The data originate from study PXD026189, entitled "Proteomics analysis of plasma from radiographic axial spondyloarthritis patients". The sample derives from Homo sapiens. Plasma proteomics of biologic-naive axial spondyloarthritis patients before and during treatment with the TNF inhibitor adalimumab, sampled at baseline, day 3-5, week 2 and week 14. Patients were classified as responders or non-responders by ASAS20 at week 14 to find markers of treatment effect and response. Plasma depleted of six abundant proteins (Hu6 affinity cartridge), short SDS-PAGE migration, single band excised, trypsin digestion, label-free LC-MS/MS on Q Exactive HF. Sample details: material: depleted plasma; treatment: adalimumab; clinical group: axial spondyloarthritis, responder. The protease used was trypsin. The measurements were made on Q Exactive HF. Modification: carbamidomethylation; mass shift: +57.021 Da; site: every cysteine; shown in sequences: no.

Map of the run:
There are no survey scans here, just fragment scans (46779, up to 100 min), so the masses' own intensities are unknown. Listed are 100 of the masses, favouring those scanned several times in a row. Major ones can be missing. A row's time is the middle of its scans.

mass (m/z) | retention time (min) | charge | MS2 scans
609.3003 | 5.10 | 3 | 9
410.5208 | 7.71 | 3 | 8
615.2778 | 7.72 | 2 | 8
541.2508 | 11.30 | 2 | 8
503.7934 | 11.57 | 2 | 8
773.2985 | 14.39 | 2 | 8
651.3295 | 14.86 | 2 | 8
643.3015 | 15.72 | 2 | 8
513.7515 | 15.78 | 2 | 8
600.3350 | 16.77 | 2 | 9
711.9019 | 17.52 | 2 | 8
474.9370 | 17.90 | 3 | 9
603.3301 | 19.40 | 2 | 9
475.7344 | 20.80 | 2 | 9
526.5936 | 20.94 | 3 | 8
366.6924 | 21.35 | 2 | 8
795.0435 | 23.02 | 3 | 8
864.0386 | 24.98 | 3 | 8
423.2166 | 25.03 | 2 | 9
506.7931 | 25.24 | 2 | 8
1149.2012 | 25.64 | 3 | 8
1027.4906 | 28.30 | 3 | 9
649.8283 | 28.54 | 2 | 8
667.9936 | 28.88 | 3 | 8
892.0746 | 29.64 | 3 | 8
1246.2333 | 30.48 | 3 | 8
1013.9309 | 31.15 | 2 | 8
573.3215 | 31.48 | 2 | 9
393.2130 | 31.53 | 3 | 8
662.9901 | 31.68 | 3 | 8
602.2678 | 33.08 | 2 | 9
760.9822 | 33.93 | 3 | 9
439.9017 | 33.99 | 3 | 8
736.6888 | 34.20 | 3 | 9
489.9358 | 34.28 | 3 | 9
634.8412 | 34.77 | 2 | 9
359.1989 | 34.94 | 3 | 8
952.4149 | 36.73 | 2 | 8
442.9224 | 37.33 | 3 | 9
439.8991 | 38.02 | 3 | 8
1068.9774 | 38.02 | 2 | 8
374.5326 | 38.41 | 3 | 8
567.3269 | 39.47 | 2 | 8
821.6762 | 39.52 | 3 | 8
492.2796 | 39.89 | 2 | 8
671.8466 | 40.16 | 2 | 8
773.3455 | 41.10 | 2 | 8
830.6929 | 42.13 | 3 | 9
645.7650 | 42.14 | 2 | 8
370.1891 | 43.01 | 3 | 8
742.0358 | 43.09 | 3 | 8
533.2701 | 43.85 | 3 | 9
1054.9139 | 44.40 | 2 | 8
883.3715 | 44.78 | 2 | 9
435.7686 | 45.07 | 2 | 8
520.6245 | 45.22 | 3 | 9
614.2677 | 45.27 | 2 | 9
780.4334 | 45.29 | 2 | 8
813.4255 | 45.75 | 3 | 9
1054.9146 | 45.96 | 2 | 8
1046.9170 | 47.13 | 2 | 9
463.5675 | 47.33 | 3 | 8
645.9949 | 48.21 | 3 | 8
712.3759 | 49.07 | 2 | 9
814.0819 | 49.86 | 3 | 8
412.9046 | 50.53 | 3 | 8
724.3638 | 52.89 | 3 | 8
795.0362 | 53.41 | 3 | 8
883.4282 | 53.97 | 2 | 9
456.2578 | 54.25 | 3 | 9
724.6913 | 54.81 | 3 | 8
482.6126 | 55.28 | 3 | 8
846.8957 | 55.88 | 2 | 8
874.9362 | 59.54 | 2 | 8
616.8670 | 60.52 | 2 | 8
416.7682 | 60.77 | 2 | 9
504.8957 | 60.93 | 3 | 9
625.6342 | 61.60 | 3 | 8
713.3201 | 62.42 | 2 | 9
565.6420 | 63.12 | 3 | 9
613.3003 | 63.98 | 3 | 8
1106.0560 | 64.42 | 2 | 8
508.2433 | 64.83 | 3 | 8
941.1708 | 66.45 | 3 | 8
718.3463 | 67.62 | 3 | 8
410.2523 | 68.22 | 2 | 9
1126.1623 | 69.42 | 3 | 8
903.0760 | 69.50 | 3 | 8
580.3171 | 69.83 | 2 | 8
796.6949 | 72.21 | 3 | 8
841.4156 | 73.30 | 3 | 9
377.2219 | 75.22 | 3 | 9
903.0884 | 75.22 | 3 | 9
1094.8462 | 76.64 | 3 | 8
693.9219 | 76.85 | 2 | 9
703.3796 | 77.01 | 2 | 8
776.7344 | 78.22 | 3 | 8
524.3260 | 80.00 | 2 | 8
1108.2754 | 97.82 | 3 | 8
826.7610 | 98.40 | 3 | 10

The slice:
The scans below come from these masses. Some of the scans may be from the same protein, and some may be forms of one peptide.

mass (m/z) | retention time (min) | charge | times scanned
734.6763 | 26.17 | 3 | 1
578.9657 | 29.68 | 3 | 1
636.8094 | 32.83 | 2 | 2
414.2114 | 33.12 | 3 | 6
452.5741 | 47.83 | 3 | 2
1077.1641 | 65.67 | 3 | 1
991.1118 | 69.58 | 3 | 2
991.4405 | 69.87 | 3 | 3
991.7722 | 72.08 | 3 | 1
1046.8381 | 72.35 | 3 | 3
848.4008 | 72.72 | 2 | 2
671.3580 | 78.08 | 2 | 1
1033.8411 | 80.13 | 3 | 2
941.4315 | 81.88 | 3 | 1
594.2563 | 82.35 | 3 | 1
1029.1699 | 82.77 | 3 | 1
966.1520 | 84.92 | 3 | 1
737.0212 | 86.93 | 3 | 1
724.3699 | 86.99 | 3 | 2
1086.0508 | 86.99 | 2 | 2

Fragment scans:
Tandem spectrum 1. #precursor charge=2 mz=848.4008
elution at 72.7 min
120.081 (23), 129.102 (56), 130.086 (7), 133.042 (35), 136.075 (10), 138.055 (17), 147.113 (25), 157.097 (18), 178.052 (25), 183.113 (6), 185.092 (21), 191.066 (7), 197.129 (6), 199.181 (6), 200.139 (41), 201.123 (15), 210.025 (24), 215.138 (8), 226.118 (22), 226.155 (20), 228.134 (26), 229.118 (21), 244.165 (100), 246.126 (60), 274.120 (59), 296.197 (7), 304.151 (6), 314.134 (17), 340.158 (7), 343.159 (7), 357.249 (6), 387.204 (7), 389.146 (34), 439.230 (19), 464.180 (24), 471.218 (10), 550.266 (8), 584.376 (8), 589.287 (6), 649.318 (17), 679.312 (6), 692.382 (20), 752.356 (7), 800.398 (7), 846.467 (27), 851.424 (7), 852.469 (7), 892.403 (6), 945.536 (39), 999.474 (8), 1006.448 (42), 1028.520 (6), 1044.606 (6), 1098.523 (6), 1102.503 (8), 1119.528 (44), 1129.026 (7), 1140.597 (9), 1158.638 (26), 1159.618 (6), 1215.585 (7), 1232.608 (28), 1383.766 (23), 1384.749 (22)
Sequence: NLNEKDYELLCLDG
Chance of being right: 0.99
Other candidates: nothing close
Assigned peaks:
imm. C(cam): 133.042
imm. Y: 136.075
y2: 191.066
a2: 200.139
b2: 228.134
y3: 304.151
internal LLC: 387.204
internal CLD: 389.146
y4: 464.180
b4: 471.218
b8: 1006.448
b9-NH3: 1102.503
b9: 1119.528
b10-NH3: 1215.585
b10: 1232.608

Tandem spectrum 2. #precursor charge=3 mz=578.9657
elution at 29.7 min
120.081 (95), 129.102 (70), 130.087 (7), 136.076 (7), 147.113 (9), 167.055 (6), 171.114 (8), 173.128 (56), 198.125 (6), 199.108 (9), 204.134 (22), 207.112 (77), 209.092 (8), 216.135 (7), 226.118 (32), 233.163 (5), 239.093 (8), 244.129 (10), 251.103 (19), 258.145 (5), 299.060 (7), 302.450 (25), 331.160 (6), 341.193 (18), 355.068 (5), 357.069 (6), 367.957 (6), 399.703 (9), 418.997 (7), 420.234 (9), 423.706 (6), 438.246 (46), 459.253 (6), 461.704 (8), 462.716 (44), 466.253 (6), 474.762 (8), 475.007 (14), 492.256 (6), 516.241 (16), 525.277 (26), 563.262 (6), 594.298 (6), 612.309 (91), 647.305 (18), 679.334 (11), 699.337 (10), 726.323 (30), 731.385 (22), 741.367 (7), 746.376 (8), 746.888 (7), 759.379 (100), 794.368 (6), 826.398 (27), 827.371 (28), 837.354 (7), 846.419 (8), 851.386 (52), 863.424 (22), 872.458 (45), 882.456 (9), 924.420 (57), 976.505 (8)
Sequence: DKSKEFQLFSSPHGK
Chance of being right: 0.99
Other candidates: nothing close
Assigned peaks:
imm. F: 120.081
y1-H2O: 129.102
y1-NH3: 130.087
y1: 147.113
y2: 204.134
a2: 216.135
b2-H2O: 226.118
b2: 244.129
internal KE: 258.145
b3: 331.160
y3: 341.193
y4-H2O: 420.234
b7-NH3++: 423.706
y4: 438.246
b4: 459.253
y9-NH3++: 492.256
y5: 525.277
y6-H2O: 594.298
y6: 612.309
y7-H2O: 741.367
y13++: 746.376
y7: 759.379
b7: 863.424
y8: 872.458
b8: 976.505
Apparently also in the isolation window: SFPTYCQQK [z=2] - y4 563.262, y5 726.323, y6 827.371, y7 924.420

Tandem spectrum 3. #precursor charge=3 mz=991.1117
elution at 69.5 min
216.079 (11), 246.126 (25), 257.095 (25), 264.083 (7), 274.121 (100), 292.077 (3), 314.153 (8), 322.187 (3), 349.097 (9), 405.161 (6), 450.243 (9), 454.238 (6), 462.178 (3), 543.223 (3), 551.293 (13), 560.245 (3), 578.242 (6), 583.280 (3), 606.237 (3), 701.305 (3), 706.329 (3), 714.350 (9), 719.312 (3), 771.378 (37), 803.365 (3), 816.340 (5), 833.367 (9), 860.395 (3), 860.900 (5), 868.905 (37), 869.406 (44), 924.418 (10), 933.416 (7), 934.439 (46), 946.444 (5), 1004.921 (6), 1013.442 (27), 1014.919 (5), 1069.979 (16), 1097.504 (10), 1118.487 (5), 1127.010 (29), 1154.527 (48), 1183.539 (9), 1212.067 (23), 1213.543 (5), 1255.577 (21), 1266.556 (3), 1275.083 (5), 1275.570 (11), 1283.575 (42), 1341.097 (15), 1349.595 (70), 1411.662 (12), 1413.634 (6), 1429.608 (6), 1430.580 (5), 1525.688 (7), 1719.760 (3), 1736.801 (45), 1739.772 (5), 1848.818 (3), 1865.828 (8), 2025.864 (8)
Sequence: LCMGSGLNLCEPNNKEGYYGYTGAFR
Chance of being right: 0.99
Other candidates: nothing close
Assigned peaks:
a2: 246.126
internal CM-CO: 264.083
b2: 274.121
internal CM: 292.077
y2: 322.187
internal CMG: 349.097
b3: 405.161
y4: 450.243
internal PNNK: 454.238
b4: 462.178
y5: 551.293
a6: 578.242
internal PNNKE: 583.280
b6: 606.237
b7-H2O: 701.305
y12++: 706.329
y6: 714.350
b7: 719.312
y7: 771.378
b8-NH3: 816.340
b8: 833.367
y15-NH3++: 860.395
y15-NH3++ iso1: 860.900
y15++: 868.905
y15++ iso1: 869.406
y16-H2O++: 924.418
y16++: 933.416
y8: 934.439
b9: 946.444
y17-NH3++: 1004.921
y17++: 1013.442
y18++: 1069.979
y9: 1097.504
y19-NH3++: 1118.487
y19++: 1127.010
y10: 1154.527
y20++: 1183.539
y21++: 1212.067
y22++: 1255.577
y11-NH3: 1266.556
y23-H2O++: 1275.083
y23-NH3++: 1275.570
y11: 1283.575
y24-NH3++: 1341.097
y24++: 1349.595
y12: 1411.662
y25++: 1429.608
y13: 1525.688
y15-NH3: 1719.760
y15: 1736.801
y16-NH3: 1848.818
y16: 1865.828
y17: 2025.864

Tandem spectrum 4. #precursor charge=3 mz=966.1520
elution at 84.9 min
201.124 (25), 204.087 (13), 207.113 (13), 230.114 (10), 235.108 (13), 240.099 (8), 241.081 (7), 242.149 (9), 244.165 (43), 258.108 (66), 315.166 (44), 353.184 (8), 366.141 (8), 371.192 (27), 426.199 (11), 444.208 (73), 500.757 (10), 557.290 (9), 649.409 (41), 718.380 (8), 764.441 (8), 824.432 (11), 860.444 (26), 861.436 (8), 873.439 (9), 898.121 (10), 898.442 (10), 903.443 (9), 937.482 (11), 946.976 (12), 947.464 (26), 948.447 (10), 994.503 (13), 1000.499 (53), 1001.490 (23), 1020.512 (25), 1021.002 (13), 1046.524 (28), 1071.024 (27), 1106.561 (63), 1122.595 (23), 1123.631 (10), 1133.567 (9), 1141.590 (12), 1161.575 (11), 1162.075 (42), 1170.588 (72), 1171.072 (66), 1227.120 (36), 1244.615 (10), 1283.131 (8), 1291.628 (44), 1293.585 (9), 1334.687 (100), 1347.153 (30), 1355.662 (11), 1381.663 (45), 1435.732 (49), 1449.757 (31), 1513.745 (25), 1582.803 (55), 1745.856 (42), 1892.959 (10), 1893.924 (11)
Sequence: SVQEIQATFFYFTPN[+0.9840]KTEDTIFLR
Chance of being right: 0.98
Other candidates: nothing close
Assigned peaks:
internal QE-CO: 230.114
internal QE-H2O: 240.099
internal IQ: 242.149
internal QE: 258.108
b3: 315.166
internal QEI: 371.192
b4-H2O: 426.199
b4: 444.208
b5: 557.290
y5: 649.409
y12++: 718.380
y6: 764.441
y21+++: 861.436
y14++: 873.439
y15++: 946.976
y8: 994.503
y16++: 1020.512
y17++: 1071.024
y18++: 1106.561
y9: 1122.595
b10-H2O: 1133.567
y19-H2O++: 1161.575
y19-NH3++: 1162.075
y19++: 1170.588
y20++: 1227.120
y21-NH3++: 1283.131
y21++: 1291.628
y11: 1334.687
y22-NH3++: 1347.153
y22++: 1355.662
y12: 1435.732
y13: 1582.803
y14: 1745.856
y15: 1892.959

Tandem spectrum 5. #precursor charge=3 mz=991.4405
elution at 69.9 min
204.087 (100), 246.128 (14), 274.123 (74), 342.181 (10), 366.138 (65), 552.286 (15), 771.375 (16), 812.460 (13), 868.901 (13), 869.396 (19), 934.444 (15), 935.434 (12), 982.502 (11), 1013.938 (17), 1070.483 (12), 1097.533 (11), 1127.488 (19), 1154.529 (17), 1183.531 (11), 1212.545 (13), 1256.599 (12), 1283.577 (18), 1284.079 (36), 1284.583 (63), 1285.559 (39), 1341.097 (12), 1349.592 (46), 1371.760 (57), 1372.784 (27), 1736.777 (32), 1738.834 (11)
Sequence: LCMGSGLNLCEPNN[+0.9840]KEGYYGYTGAFR
Chance of being right: 0.45
Other candidates: LCMGSGLNLCEPN[+0.9840]NKEGYYGYTGAFR (0.40)
Positional isomers that this scan does not fully resolve.
Assigned peaks, taking the likeliest candidate:
a2: 246.128
b2: 274.123
y7: 771.375
y15++: 869.396
y8: 934.444
y17++: 1013.938
y18++: 1070.483
y19++: 1127.488
y10: 1154.529
y21++: 1212.545
y11: 1283.577
y23++: 1284.583
y24-H2O++: 1341.097

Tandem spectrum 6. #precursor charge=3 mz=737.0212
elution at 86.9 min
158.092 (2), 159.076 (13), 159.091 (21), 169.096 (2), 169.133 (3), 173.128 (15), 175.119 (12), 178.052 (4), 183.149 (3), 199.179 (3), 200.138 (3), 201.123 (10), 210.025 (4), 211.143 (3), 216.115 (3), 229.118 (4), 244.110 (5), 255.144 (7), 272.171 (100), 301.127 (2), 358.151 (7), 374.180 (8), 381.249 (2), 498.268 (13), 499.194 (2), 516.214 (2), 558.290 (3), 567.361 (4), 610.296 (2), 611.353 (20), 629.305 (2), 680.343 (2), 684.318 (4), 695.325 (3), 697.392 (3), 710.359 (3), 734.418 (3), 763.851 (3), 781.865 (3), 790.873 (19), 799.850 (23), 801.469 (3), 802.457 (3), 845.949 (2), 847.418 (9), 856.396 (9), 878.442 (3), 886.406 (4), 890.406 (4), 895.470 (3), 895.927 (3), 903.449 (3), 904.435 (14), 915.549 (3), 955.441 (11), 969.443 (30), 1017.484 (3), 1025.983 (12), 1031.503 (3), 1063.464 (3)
Sequence: SAGWNIPIGLLYCDLPEPR and a potassium ion in place of a proton (+37.956 Da), position not fixed by the fragments
Chance of being right: 0.40
Other candidates: nothing close
Assigned peaks:
y1-NH3: 158.092
b2: 159.076
imm. W: 159.091
y1: 175.119
internal IP-CO: 183.149
internal IP: 211.143
internal GW: 244.110
y2-NH3: 255.144
y2: 272.171
internal WN: 301.127
internal GWN: 358.151
internal IPIG: 381.249
y4: 498.268
b5-NH3: 499.194
b5: 516.214
y5: 611.353
b6: 629.305
y13-H2O++: 781.865
y13++: 790.873
y14++: 847.418
b9-H2O: 878.442
y15-NH3++: 895.927
y15++: 904.435
y17-NH3++: 1017.484
y17++: 1025.983

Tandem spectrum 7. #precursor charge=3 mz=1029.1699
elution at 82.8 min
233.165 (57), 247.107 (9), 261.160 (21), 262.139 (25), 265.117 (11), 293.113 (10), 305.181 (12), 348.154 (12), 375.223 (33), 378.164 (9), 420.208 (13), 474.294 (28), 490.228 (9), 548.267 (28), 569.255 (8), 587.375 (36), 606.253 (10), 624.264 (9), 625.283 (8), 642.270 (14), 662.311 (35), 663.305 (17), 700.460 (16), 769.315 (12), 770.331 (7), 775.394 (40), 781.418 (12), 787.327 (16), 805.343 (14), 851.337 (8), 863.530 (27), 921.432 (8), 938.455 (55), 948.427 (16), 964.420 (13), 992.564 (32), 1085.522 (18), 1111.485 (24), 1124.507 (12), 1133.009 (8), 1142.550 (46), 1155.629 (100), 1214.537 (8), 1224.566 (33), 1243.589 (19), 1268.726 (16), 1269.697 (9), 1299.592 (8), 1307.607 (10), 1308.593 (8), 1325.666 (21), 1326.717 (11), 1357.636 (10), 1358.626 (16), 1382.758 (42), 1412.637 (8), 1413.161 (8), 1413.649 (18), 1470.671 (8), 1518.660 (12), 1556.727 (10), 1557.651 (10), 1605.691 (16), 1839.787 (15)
Sequence: FINDYGTHYITSGSM[+15.9949]GGIYEYILVIDK
Chance of being right: 0.99
Other candidates: nothing close
Assigned peaks:
a2: 233.165
b2: 261.160
y2: 262.139
internal YE-CO: 265.117
internal YE: 293.113
y3: 375.223
y4: 474.294
b4: 490.228
y5: 587.375
b11++: 663.305
y6: 700.460
y7: 863.530
b8: 948.427
y8: 992.564
b9: 1111.485
y9: 1155.629
b10: 1224.566
y10: 1268.726
b11-H2O: 1307.607
b11-NH3: 1308.593
y12: 1382.758
b12: 1412.637
y25++: 1413.161

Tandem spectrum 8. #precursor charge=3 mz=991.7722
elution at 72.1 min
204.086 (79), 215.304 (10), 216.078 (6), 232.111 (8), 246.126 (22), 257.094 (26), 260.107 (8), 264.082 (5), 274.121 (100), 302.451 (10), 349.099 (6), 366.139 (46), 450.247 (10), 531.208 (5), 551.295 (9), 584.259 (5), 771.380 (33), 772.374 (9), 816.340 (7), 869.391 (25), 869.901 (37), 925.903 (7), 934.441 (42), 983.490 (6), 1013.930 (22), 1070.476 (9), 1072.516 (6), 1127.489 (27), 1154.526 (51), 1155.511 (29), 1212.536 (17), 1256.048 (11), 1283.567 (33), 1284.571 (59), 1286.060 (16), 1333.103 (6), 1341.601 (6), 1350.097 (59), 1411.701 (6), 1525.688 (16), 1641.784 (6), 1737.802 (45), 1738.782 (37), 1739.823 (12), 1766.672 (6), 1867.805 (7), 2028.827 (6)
Sequence: LCMGSGLNLCEPN[+0.9840]NKEGYYGYTGAFR picked at isotope +1
Chance of being right: 0.90
Other candidates: nothing close
Assigned peaks:
a2: 246.126
b2: 274.121
internal CMG: 349.099
y4: 450.247
b5-H2O: 531.208
y5: 551.295
y7: 771.380
b8-NH3: 816.340
y15++: 869.391
y15++ iso1: 869.901
y8: 934.441
y17++: 1013.930
y18++: 1070.476
y19++: 1127.489
y10: 1154.526
y21++: 1212.536
y22++: 1256.048
y11: 1283.567
y23++: 1284.571
y24-NH3++: 1341.601
y24++: 1350.097
y13: 1525.688
y15: 1737.802

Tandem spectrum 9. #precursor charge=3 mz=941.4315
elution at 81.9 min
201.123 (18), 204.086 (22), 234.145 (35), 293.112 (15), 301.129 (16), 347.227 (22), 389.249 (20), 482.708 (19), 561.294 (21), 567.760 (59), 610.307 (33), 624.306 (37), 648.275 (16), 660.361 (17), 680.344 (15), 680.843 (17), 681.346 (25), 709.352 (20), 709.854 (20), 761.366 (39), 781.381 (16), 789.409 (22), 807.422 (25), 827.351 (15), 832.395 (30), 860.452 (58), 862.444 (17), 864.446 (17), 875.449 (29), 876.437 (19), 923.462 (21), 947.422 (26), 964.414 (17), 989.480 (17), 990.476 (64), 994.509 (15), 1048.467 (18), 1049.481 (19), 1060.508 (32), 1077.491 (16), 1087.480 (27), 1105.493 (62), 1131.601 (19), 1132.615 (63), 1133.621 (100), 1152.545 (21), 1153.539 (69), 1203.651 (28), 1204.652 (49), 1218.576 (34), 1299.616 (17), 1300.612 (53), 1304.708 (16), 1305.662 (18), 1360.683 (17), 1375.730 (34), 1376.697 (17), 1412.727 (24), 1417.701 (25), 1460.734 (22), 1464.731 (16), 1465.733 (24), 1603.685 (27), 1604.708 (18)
Sequence: YHFEALADTGISSEFYDN[+0.9840]ANDLLSK picked at isotope +1
Chance of being right: 0.50
Other candidates: YHFEALADTGISSEFYDNAN[+0.9840]DLLSK picked at isotope +1 (0.40)
Assigned peaks, taking the likeliest candidate:
y2: 234.145
b2: 301.129
y3: 347.227
b5: 648.275
b6: 761.366
b7: 832.395
y8: 875.449
b8: 947.422
y9: 990.476
b9: 1048.467
a10: 1077.491
b10-H2O: 1087.480
b10: 1105.493
y10: 1153.539
b11: 1218.576
y11: 1300.612
y14: 1603.685

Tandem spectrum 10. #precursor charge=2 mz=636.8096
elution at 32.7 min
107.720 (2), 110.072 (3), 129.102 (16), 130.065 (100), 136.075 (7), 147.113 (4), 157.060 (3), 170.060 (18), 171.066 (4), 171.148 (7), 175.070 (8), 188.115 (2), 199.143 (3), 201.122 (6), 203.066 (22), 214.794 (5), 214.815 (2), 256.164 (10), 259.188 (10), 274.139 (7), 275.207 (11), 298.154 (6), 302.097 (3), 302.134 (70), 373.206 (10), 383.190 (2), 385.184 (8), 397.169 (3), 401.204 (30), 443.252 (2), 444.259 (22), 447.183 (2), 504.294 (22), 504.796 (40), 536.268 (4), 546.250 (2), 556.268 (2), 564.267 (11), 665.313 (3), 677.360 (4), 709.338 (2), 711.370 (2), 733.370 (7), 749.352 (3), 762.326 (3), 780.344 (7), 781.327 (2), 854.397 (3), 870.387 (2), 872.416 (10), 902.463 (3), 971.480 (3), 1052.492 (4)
Sequence: SDVVYTDW[+31.9898]KK
Chance of being right: 0.90
Other candidates: nothing close
Assigned peaks:
y1-H2O: 129.102
imm. Y: 136.075
y1: 147.113
a2: 175.070
b2: 203.066
a3: 274.139
y2: 275.207
b3: 302.134
a4: 373.206
b4-H2O: 383.190
b4: 401.204
a5: 536.268
b5-H2O: 546.250
b5: 564.267
b6: 665.313
b7-H2O: 762.326
b7: 780.344
y6-H2O: 854.397
y6: 872.416
y7: 971.480

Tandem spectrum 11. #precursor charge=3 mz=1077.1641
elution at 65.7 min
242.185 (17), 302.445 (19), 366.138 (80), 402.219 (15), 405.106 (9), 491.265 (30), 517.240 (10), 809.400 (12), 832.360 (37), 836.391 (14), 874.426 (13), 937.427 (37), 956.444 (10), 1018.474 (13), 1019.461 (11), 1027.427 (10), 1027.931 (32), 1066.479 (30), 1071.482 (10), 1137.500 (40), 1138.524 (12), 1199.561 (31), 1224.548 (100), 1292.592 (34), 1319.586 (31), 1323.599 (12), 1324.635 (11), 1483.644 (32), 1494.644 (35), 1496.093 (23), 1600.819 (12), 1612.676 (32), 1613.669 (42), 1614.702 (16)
Sequence: LKCDEWSVN[+0.9840]SVGKIECVSAETTEDCIAK
Chance of being right: 0.85
Other candidates: nothing close
Assigned peaks:
b2: 242.185
b3: 402.219
internal CDE: 405.106
y4: 491.265
b4: 517.240
b14++: 809.400
b6: 832.360
y7: 836.391
y8: 937.427
b8: 1018.474
y9: 1066.479
precursor-NH3+++: 1071.482
y10: 1137.500
b20-NH3++: 1138.524
y22++: 1199.561
y11: 1224.548
y23++: 1292.592
b11: 1319.586
y12: 1323.599
y13: 1483.644
y26++: 1494.644
y14: 1612.676
y14 iso1: 1613.669

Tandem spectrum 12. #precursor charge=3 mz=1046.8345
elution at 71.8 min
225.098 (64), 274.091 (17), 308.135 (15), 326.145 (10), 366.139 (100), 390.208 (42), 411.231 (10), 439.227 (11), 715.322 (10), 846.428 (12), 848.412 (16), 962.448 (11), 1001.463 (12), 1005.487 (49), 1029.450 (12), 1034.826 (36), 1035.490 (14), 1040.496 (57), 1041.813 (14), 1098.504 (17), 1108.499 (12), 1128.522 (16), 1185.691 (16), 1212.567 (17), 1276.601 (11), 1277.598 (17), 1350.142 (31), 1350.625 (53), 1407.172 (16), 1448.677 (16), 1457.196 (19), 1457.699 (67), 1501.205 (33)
Sequence: HSTIFENLAN[+0.9840]KADRDQYELLCLDNTR picked at isotope +1
Chance of being right: 0.40
Other candidates: HSTIFEN[+0.9840]LAN[+0.9840]KADRDQYELLCLDNTR (0.35)
Deamidation and a 13C precursor both add about 1 Da.
Assigned peaks, taking the likeliest candidate:
b2: 225.098
b3-H2O: 308.135
b3: 326.145
y3: 390.208
a4: 411.231
b4: 439.227
y13++: 848.412
y16++: 1005.487
precursor-H2O+++: 1040.496
y18++: 1098.504
b10: 1128.522
y21++: 1276.601
y22++: 1350.142
y24-NH3++: 1448.677
y24++: 1457.196
y24++ iso1: 1457.699

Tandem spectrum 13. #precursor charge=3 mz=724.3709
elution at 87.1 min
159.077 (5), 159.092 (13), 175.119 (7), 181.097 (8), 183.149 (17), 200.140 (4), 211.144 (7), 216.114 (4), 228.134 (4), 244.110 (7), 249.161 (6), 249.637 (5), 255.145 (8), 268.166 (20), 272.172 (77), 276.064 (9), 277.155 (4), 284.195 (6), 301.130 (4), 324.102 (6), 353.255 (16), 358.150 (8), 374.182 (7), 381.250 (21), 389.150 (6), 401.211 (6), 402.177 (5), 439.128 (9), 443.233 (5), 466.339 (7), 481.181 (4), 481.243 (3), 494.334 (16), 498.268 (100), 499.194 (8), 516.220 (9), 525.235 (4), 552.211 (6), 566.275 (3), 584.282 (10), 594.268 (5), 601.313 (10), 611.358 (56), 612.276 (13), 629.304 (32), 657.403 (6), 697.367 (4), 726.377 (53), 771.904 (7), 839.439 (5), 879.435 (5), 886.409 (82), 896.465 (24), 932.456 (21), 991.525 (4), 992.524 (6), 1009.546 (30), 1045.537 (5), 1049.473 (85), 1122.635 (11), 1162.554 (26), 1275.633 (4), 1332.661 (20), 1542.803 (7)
Sequence: SAGWNIPIGLLYCDLPEPR
Chance of being right: 0.99
Other candidates: nothing close
Assigned peaks:
b2: 159.077
imm. W: 159.092
y1: 175.119
internal IP-CO: 183.149
internal NI-CO: 200.140
internal IP: 211.144
internal GW-CO: 216.114
internal NI: 228.134
internal GW: 244.110
internal LY-CO: 249.161
y4++: 249.637
y2-NH3: 255.145
internal PIG: 268.166
y2: 272.172
internal CD: 276.064
internal LY: 277.155
internal IGL: 284.195
internal WN: 301.130
internal YC: 324.102
internal GWN: 358.150
a4: 374.182
internal IPIG: 381.250
internal CDL: 389.150
y3: 401.211
b4: 402.177
internal YCD: 439.128
y4-NH3: 481.243
internal PIGLL: 494.334
y4: 498.268
b5-NH3: 499.194
b5: 516.220
y8++: 525.235
internal LYCD: 552.211
a6: 601.313
b6-NH3: 612.276
b6: 629.304
y6: 726.377
y13++: 771.904
b8: 839.439
b9-NH3: 879.435
y7: 886.409
b9: 896.465
b10-NH3: 992.524
b10: 1009.546
y8: 1049.473
b11: 1122.635
y9: 1162.554
y10: 1275.633
y11: 1332.661
y13: 1542.803

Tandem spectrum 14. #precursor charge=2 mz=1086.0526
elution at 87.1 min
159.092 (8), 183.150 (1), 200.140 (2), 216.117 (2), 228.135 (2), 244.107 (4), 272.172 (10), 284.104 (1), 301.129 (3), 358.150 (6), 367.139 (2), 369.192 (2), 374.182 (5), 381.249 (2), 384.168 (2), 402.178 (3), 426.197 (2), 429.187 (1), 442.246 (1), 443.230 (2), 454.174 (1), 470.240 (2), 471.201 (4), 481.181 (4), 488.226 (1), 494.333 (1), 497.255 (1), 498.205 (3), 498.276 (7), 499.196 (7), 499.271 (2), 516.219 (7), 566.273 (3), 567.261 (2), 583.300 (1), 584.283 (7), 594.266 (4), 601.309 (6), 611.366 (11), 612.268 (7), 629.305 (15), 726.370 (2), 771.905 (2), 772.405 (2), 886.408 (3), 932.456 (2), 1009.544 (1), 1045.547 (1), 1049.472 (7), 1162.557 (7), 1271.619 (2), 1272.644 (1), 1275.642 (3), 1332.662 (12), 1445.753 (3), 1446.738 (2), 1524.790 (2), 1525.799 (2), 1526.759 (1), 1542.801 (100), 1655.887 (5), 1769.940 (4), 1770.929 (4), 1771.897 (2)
Same neutral mass as scan 13, at another charge and at about the same time. Recurring here: scan 13's y2, y7, y8, y9, y10, y11, y13 and y13++.
Sequence: SAGWNIPIGLLYCDLPEPR
Chance of being right: 0.99
Other candidates: nothing close
Assigned peaks:
imm. W: 159.092
internal NI-CO: 200.140
internal NI: 228.135
internal GW: 244.107
y2: 272.172
internal WN: 301.129
internal GWN: 358.150
a4: 374.182
internal IPIG: 381.249
b4-H2O: 384.168
b4: 402.178
internal AGWN: 429.187
a5: 488.226
internal PIGLL: 494.333
b5-H2O: 498.205
b5-NH3: 499.196
b5: 516.219
a6: 601.309
b6: 629.305
y13++: 771.905
y13++ iso1: 772.405
y7: 886.408
b10: 1009.544
y8: 1049.472
y9: 1162.557
y10: 1275.642
y11: 1332.662
y13-H2O: 1524.790
y13-H2O iso1: 1525.799
y13: 1542.801
y14: 1655.887
y15: 1769.940

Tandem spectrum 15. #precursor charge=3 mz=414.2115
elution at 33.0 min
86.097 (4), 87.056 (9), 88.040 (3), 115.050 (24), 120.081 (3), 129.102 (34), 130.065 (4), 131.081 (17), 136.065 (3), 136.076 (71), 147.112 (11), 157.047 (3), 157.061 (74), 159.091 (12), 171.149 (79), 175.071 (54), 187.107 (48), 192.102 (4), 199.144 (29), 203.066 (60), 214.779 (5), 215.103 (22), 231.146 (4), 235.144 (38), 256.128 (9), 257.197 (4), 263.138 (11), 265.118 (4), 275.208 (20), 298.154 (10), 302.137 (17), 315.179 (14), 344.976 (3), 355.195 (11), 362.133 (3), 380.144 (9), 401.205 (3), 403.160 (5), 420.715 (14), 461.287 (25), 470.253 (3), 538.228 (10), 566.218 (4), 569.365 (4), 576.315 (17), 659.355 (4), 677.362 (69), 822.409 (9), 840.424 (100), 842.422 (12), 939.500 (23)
Against scan 10, the neutral mass is about 31.99 Da lighter. Shared peaks include that scan's b2, b3, b4, y1 and y2. Moved by the same mass: that scan's y6 to 840.424, y7 to 939.500.
Sequence: SDVVYTDWKK
Chance of being right: 0.99
Other candidates: nothing close
Assigned peaks:
imm. D: 88.040
y1-H2O: 129.102
imm. Y: 136.076
y1: 147.112
imm. W: 159.091
internal VV-CO: 171.149
a2: 175.071
internal DV-CO: 187.107
internal VV: 199.144
b2: 203.066
internal DV: 215.103
y3++: 231.146
internal VY-CO: 235.144
y2-H2O: 257.197
internal VY: 263.138
internal YT: 265.118
y2: 275.208
b3: 302.137
internal WK: 315.179
internal YTD-H2O: 362.133
internal YTD: 380.144
b4: 401.205
internal TDW: 403.160
y6++: 420.715
y3: 461.287
y7++: 470.253
y4: 576.315
y5-H2O: 659.355
y5: 677.362
y6-H2O: 822.409
y6: 840.424
y7: 939.500

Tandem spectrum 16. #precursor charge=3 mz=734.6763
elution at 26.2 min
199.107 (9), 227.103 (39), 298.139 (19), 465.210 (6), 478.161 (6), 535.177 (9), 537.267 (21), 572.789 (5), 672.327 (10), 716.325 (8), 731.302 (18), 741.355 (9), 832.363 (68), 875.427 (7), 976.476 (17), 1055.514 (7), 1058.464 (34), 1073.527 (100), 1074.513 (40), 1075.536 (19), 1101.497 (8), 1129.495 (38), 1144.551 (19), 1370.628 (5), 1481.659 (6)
Sequence: N[+0.9840]LREGTCPEAPTDECKPVK
Chance of being right: 0.85
Other candidates: nothing close
Assigned peaks:
internal PT: 199.107
internal PE: 227.103
internal PEA: 298.139
b8++: 465.210
y9++: 537.267
y10++: 572.789
b6: 672.327
internal PTDECK: 731.302
b7: 832.363
y7: 875.427
y8: 976.476
y9-H2O: 1055.514
b9: 1058.464
y9: 1073.527
a10: 1101.497
b10: 1129.495
y10: 1144.551

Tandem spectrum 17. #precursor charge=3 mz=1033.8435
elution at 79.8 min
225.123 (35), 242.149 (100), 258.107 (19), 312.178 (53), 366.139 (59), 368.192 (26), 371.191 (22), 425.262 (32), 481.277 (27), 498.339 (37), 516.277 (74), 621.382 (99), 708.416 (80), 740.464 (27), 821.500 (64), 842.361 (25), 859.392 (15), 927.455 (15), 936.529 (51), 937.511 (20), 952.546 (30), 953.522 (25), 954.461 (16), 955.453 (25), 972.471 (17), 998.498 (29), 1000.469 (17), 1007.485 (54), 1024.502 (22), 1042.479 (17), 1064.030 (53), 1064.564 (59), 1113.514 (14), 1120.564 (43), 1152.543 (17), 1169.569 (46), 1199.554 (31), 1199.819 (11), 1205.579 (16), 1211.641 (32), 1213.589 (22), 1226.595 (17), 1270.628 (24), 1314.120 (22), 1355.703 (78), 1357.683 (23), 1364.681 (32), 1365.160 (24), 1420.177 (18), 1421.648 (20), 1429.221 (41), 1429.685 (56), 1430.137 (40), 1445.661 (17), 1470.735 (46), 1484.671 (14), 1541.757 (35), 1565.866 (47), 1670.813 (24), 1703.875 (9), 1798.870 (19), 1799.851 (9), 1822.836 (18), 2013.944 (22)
Sequence: LQETSNWLLSQQQ[+0.9840]ADGSFQDLSPVIHR picked at isotope +1
Chance of being right: 0.90
Other candidates: nothing close
Assigned peaks:
b2-NH3: 225.123
b2: 242.149
internal QE: 258.107
y2: 312.178
b3: 371.191
y3: 425.262
y5: 621.382
y6: 708.416
y7: 821.500
b7-NH3: 842.361
b7: 859.392
y8: 936.529
b8-H2O: 954.461
b8-NH3: 955.453
b8: 972.471
y18++: 1007.485
y19++: 1064.030
y9: 1064.564
y20++: 1120.564
y10: 1211.641
y21++: 1213.589
y22++: 1270.628
y12: 1355.703
y24++: 1364.681
y25-H2O++: 1420.177
y13: 1470.735
y14: 1541.757
y15: 1670.813
y16: 1798.870
y18: 2013.944

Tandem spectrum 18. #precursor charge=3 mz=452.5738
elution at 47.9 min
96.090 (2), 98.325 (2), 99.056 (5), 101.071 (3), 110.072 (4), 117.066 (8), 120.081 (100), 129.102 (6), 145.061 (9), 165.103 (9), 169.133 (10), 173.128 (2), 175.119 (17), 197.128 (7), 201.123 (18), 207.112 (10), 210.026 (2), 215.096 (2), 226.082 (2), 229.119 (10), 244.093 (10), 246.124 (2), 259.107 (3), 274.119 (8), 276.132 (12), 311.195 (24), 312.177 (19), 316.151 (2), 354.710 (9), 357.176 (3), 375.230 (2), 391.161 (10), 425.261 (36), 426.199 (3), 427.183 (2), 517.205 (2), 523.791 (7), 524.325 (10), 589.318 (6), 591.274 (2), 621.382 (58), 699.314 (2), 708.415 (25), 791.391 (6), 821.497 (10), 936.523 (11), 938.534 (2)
Sequence: GSFQDLSPVIHR
Chance of being right: 0.99
Other candidates: nothing close
Assigned peaks:
imm. Q: 101.071
imm. H: 110.072
a2: 117.066
imm. F: 120.081
b2: 145.061
internal PV-CO: 169.133
internal LS-CO: 173.128
y1: 175.119
internal PV: 197.128
internal LS: 201.123
internal DL: 229.119
internal QD: 244.093
b3-H2O: 274.119
internal FQ: 276.132
y5++: 311.195
y2: 312.177
internal DLS: 316.151
y6++: 354.710
internal QDL: 357.176
internal FQD: 391.161
y3: 425.261
b5-H2O: 517.205
y9-H2O++: 523.791
y4: 524.325
y5: 621.382
y6: 708.415
y7: 821.497
y8: 936.523

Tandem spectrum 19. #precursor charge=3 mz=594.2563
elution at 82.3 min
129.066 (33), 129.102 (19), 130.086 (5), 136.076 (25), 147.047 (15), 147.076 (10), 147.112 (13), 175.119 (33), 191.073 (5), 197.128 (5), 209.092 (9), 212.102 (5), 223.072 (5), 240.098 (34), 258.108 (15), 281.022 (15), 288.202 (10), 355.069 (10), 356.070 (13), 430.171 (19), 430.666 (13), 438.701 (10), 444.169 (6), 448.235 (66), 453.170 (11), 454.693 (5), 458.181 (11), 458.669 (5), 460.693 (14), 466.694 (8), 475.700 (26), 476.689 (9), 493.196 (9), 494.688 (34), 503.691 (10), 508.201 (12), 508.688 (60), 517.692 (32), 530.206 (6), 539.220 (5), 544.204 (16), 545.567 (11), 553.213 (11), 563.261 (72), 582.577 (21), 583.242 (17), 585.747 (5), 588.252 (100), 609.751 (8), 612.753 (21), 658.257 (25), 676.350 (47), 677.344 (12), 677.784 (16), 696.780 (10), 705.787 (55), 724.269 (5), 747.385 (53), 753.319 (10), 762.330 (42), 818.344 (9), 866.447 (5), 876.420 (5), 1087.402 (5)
Sequence: EQLGEFYEALDCLR with a calcium ion in place of two protons (+37.947 Da); the site is not settled
Chance of being right: 0.90
Other candidates: nothing close
Assigned peaks:
imm. Y: 136.076
y1: 175.119
b2-H2O: 240.098
b2: 258.108
y2: 288.202
y3: 448.235
y8++: 539.220
y4: 563.261
precursor-H2O+++: 588.252
y9++: 612.753
y5: 676.350
y11-H2O++: 696.780
y11++: 705.787
y6: 747.385
y12-H2O++: 753.319
y12++: 762.330
b9-H2O: 1087.402

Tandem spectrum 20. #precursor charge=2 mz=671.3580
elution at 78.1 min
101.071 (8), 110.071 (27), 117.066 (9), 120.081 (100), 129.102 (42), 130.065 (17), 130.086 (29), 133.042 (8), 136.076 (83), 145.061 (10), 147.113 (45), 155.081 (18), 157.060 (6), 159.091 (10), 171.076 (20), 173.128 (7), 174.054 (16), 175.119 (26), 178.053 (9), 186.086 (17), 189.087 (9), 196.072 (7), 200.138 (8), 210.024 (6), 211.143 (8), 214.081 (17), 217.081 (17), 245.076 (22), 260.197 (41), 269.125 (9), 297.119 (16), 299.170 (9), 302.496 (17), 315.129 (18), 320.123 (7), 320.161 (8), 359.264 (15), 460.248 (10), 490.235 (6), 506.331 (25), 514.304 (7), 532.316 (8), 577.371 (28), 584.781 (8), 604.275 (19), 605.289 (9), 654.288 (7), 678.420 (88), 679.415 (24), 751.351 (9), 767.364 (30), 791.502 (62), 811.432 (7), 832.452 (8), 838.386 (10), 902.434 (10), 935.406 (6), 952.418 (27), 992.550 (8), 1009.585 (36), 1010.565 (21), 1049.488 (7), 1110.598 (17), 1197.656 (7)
Sequence: GSSTW[+31.9898]LTAFVLK
Chance of being right: 0.90
Other candidates: nothing close
Assigned peaks:
a2: 117.066
imm. F: 120.081
y1-H2O: 129.102
y1-NH3: 130.086
b2: 145.061
y1: 147.113
imm. W: 159.091
internal ST-H2O: 171.076
internal ST: 189.087
b3-H2O: 214.081
y2: 260.197
b4-H2O: 315.129
internal TW[+31.9898]: 320.123
internal TAF: 320.161
y3: 359.264
y4: 506.331
y5: 577.371
y6: 678.420
y7: 791.502
y8-NH3: 992.550
y10: 1197.656

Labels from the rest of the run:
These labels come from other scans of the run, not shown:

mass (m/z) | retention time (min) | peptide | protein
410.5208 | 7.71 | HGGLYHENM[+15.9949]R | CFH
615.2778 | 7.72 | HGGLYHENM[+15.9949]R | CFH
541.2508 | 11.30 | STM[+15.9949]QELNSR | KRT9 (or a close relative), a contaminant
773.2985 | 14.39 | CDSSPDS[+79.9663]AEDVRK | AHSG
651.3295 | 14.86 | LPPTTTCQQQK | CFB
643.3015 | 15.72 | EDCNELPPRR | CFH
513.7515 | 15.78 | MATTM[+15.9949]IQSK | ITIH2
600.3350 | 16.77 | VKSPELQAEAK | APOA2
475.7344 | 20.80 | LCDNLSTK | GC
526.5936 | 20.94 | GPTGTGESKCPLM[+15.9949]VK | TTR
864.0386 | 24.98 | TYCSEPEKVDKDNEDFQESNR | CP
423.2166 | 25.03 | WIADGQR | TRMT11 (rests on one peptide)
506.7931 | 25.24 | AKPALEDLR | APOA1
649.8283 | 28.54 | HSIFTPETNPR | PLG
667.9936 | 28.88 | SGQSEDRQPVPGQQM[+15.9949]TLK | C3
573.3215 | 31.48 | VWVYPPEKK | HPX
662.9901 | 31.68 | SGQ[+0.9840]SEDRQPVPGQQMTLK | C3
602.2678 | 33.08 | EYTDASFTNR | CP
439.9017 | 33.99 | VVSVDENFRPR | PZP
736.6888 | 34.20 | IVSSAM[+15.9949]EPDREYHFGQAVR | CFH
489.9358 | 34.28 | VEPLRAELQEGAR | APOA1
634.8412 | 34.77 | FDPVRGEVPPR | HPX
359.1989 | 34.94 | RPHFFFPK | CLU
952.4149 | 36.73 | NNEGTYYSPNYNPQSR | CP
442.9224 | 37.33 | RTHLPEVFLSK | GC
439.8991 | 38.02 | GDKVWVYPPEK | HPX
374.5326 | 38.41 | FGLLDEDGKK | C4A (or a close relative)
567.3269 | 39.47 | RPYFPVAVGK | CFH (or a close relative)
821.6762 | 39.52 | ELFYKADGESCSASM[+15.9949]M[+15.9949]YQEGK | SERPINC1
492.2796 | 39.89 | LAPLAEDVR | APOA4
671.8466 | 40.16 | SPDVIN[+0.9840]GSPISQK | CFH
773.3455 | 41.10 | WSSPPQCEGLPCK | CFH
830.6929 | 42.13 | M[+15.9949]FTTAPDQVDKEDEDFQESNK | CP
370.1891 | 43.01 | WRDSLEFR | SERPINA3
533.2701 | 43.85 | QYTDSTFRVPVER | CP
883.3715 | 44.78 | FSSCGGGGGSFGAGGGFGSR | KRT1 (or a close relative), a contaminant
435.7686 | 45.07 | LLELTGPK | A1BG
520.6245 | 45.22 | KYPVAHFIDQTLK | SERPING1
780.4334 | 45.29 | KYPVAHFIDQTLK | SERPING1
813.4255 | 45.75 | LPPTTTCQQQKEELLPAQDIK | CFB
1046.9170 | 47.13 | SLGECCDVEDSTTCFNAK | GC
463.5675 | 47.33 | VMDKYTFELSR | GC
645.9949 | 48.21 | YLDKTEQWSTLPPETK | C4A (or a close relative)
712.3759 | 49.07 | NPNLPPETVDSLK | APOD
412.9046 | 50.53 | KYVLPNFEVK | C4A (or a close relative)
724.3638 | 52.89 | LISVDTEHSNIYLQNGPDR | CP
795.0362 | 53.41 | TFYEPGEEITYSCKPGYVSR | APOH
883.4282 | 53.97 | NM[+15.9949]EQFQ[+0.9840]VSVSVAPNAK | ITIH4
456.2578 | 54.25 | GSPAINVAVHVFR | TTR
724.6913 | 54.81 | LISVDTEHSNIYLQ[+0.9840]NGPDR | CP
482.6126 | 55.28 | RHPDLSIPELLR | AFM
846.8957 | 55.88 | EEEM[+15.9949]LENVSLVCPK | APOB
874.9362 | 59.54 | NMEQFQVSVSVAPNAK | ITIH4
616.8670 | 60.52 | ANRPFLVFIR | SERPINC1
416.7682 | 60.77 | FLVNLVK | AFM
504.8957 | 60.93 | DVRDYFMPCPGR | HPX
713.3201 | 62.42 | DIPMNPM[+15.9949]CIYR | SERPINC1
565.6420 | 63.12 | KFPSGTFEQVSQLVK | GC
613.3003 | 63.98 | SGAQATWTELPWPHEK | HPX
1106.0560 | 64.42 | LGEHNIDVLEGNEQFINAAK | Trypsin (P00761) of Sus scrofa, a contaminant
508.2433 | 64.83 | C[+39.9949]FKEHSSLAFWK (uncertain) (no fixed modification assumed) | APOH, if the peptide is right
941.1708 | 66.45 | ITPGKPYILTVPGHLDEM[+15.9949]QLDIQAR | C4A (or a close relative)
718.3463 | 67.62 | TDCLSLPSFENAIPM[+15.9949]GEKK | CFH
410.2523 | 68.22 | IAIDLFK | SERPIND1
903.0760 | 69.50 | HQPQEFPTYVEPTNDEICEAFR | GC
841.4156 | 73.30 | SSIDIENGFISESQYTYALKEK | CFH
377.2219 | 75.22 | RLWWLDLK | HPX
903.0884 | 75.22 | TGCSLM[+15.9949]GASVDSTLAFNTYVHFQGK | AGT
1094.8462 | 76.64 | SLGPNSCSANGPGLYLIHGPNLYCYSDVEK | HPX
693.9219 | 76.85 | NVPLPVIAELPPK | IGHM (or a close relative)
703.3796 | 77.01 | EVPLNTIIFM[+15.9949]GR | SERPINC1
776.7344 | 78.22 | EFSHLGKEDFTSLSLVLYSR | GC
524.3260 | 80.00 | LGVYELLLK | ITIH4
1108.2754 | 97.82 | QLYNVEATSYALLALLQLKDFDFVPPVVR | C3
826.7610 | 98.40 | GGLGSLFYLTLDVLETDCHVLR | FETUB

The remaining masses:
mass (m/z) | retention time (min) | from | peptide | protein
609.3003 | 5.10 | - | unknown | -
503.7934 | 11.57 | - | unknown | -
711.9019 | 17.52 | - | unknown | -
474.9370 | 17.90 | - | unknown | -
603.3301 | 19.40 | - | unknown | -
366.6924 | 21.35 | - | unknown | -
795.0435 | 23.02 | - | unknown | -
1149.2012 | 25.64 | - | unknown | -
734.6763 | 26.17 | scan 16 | N[+0.9840]LREGTCPEAPTDECKPVK | TF
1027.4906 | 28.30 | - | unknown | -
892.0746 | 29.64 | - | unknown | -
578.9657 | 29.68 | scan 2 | DKSKEFQLFSSPHGK | TF
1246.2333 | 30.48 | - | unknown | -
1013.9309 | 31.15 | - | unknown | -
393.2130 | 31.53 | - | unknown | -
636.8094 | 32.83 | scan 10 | SDVVYTDW[+31.9898]KK | ORM1
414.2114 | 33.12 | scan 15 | SDVVYTDWKK | ORM1
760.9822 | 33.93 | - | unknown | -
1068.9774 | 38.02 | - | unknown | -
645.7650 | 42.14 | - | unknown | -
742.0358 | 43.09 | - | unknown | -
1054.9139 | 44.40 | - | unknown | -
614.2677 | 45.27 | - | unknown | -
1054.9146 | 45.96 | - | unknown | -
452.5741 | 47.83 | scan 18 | GSFQDLSPVIHR | C4B
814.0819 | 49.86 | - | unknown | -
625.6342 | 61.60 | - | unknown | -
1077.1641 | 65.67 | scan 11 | LKCDEWSVN[+0.9840]SVGKIECVSAETTEDCIAK | TF
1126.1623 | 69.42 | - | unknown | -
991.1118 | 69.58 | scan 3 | LCMGSGLNLCEPNNKEGYYGYTGAFR | TF
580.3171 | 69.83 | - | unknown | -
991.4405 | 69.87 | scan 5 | LCMGSGLNLCEPNN[+0.9840]KEGYYGYTGAFR (site uncertain) | TF
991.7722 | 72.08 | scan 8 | LCMGSGLNLCEPN[+0.9840]NKEGYYGYTGAFR picked at isotope +1 | TF
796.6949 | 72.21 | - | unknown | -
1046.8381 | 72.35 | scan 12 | HSTIFENLAN[+0.9840]KADRDQYELLCLDNTR picked at isotope +1 (only a guess) | TF, if the peptide is right
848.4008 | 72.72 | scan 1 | NLNEKDYELLCLDG | TF
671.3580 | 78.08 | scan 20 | GSSTW[+31.9898]LTAFVLK | C4B
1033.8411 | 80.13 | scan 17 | LQETSNWLLSQQQ[+0.9840]ADGSFQDLSPVIHR picked at isotope +1 | C4B
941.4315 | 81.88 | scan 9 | YHFEALADTGISSEFYDN[+0.9840]ANDLLSK picked at isotope +1 (uncertain) | C8A
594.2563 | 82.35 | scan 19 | EQLGEFYEALDCLR + a calcium ion in place of two protons (+37.947 Da) (site open) | ORM1
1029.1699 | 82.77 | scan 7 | FINDYGTHYITSGSM[+15.9949]GGIYEYILVIDK | C8A
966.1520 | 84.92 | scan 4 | SVQEIQATFFYFTPN[+0.9840]KTEDTIFLR | ORM1 (or a close relative)
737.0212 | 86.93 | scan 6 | SAGWNIPIGLLYCDLPEPR with a potassium ion in place of a proton (+37.956 Da); the site is not settled (only a guess) | TF, if the peptide is right
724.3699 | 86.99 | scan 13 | SAGWNIPIGLLYCDLPEPR | TF
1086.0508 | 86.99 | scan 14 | SAGWNIPIGLLYCDLPEPR | TF

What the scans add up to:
- Scans 1, 2, 3, 5, 8, 11, 13, 14 and 16: 6 peptides of Serotransferrin (TF, P02787). These scans cover residues 144-162, 296-310, 344-362, 372-399, 516-541 and 572-585 of its 698 residues. Scans 6 and 12 may belong here too.
- Scans 4, 10, 15 and 19: 3 peptides of Alpha-1-acid glycoprotein 1 (ORM1, P02763). These scans cover residues 58-81, 154-167 and 171-180 of its 201 residues. 1 of the peptides could also come from a close relative.
- Scans 7 and 9: 2 peptides of Complement component C8 alpha chain (C8A, P07357). These scans cover residues 215-239 and 333-359 of its 584 residues.
- Scans 17, 18 and 20: 3 peptides of Complement C4-B (C4B, P0C0L5). These scans cover residues 1073-1084 and 1100-1126 of its 1744 residues.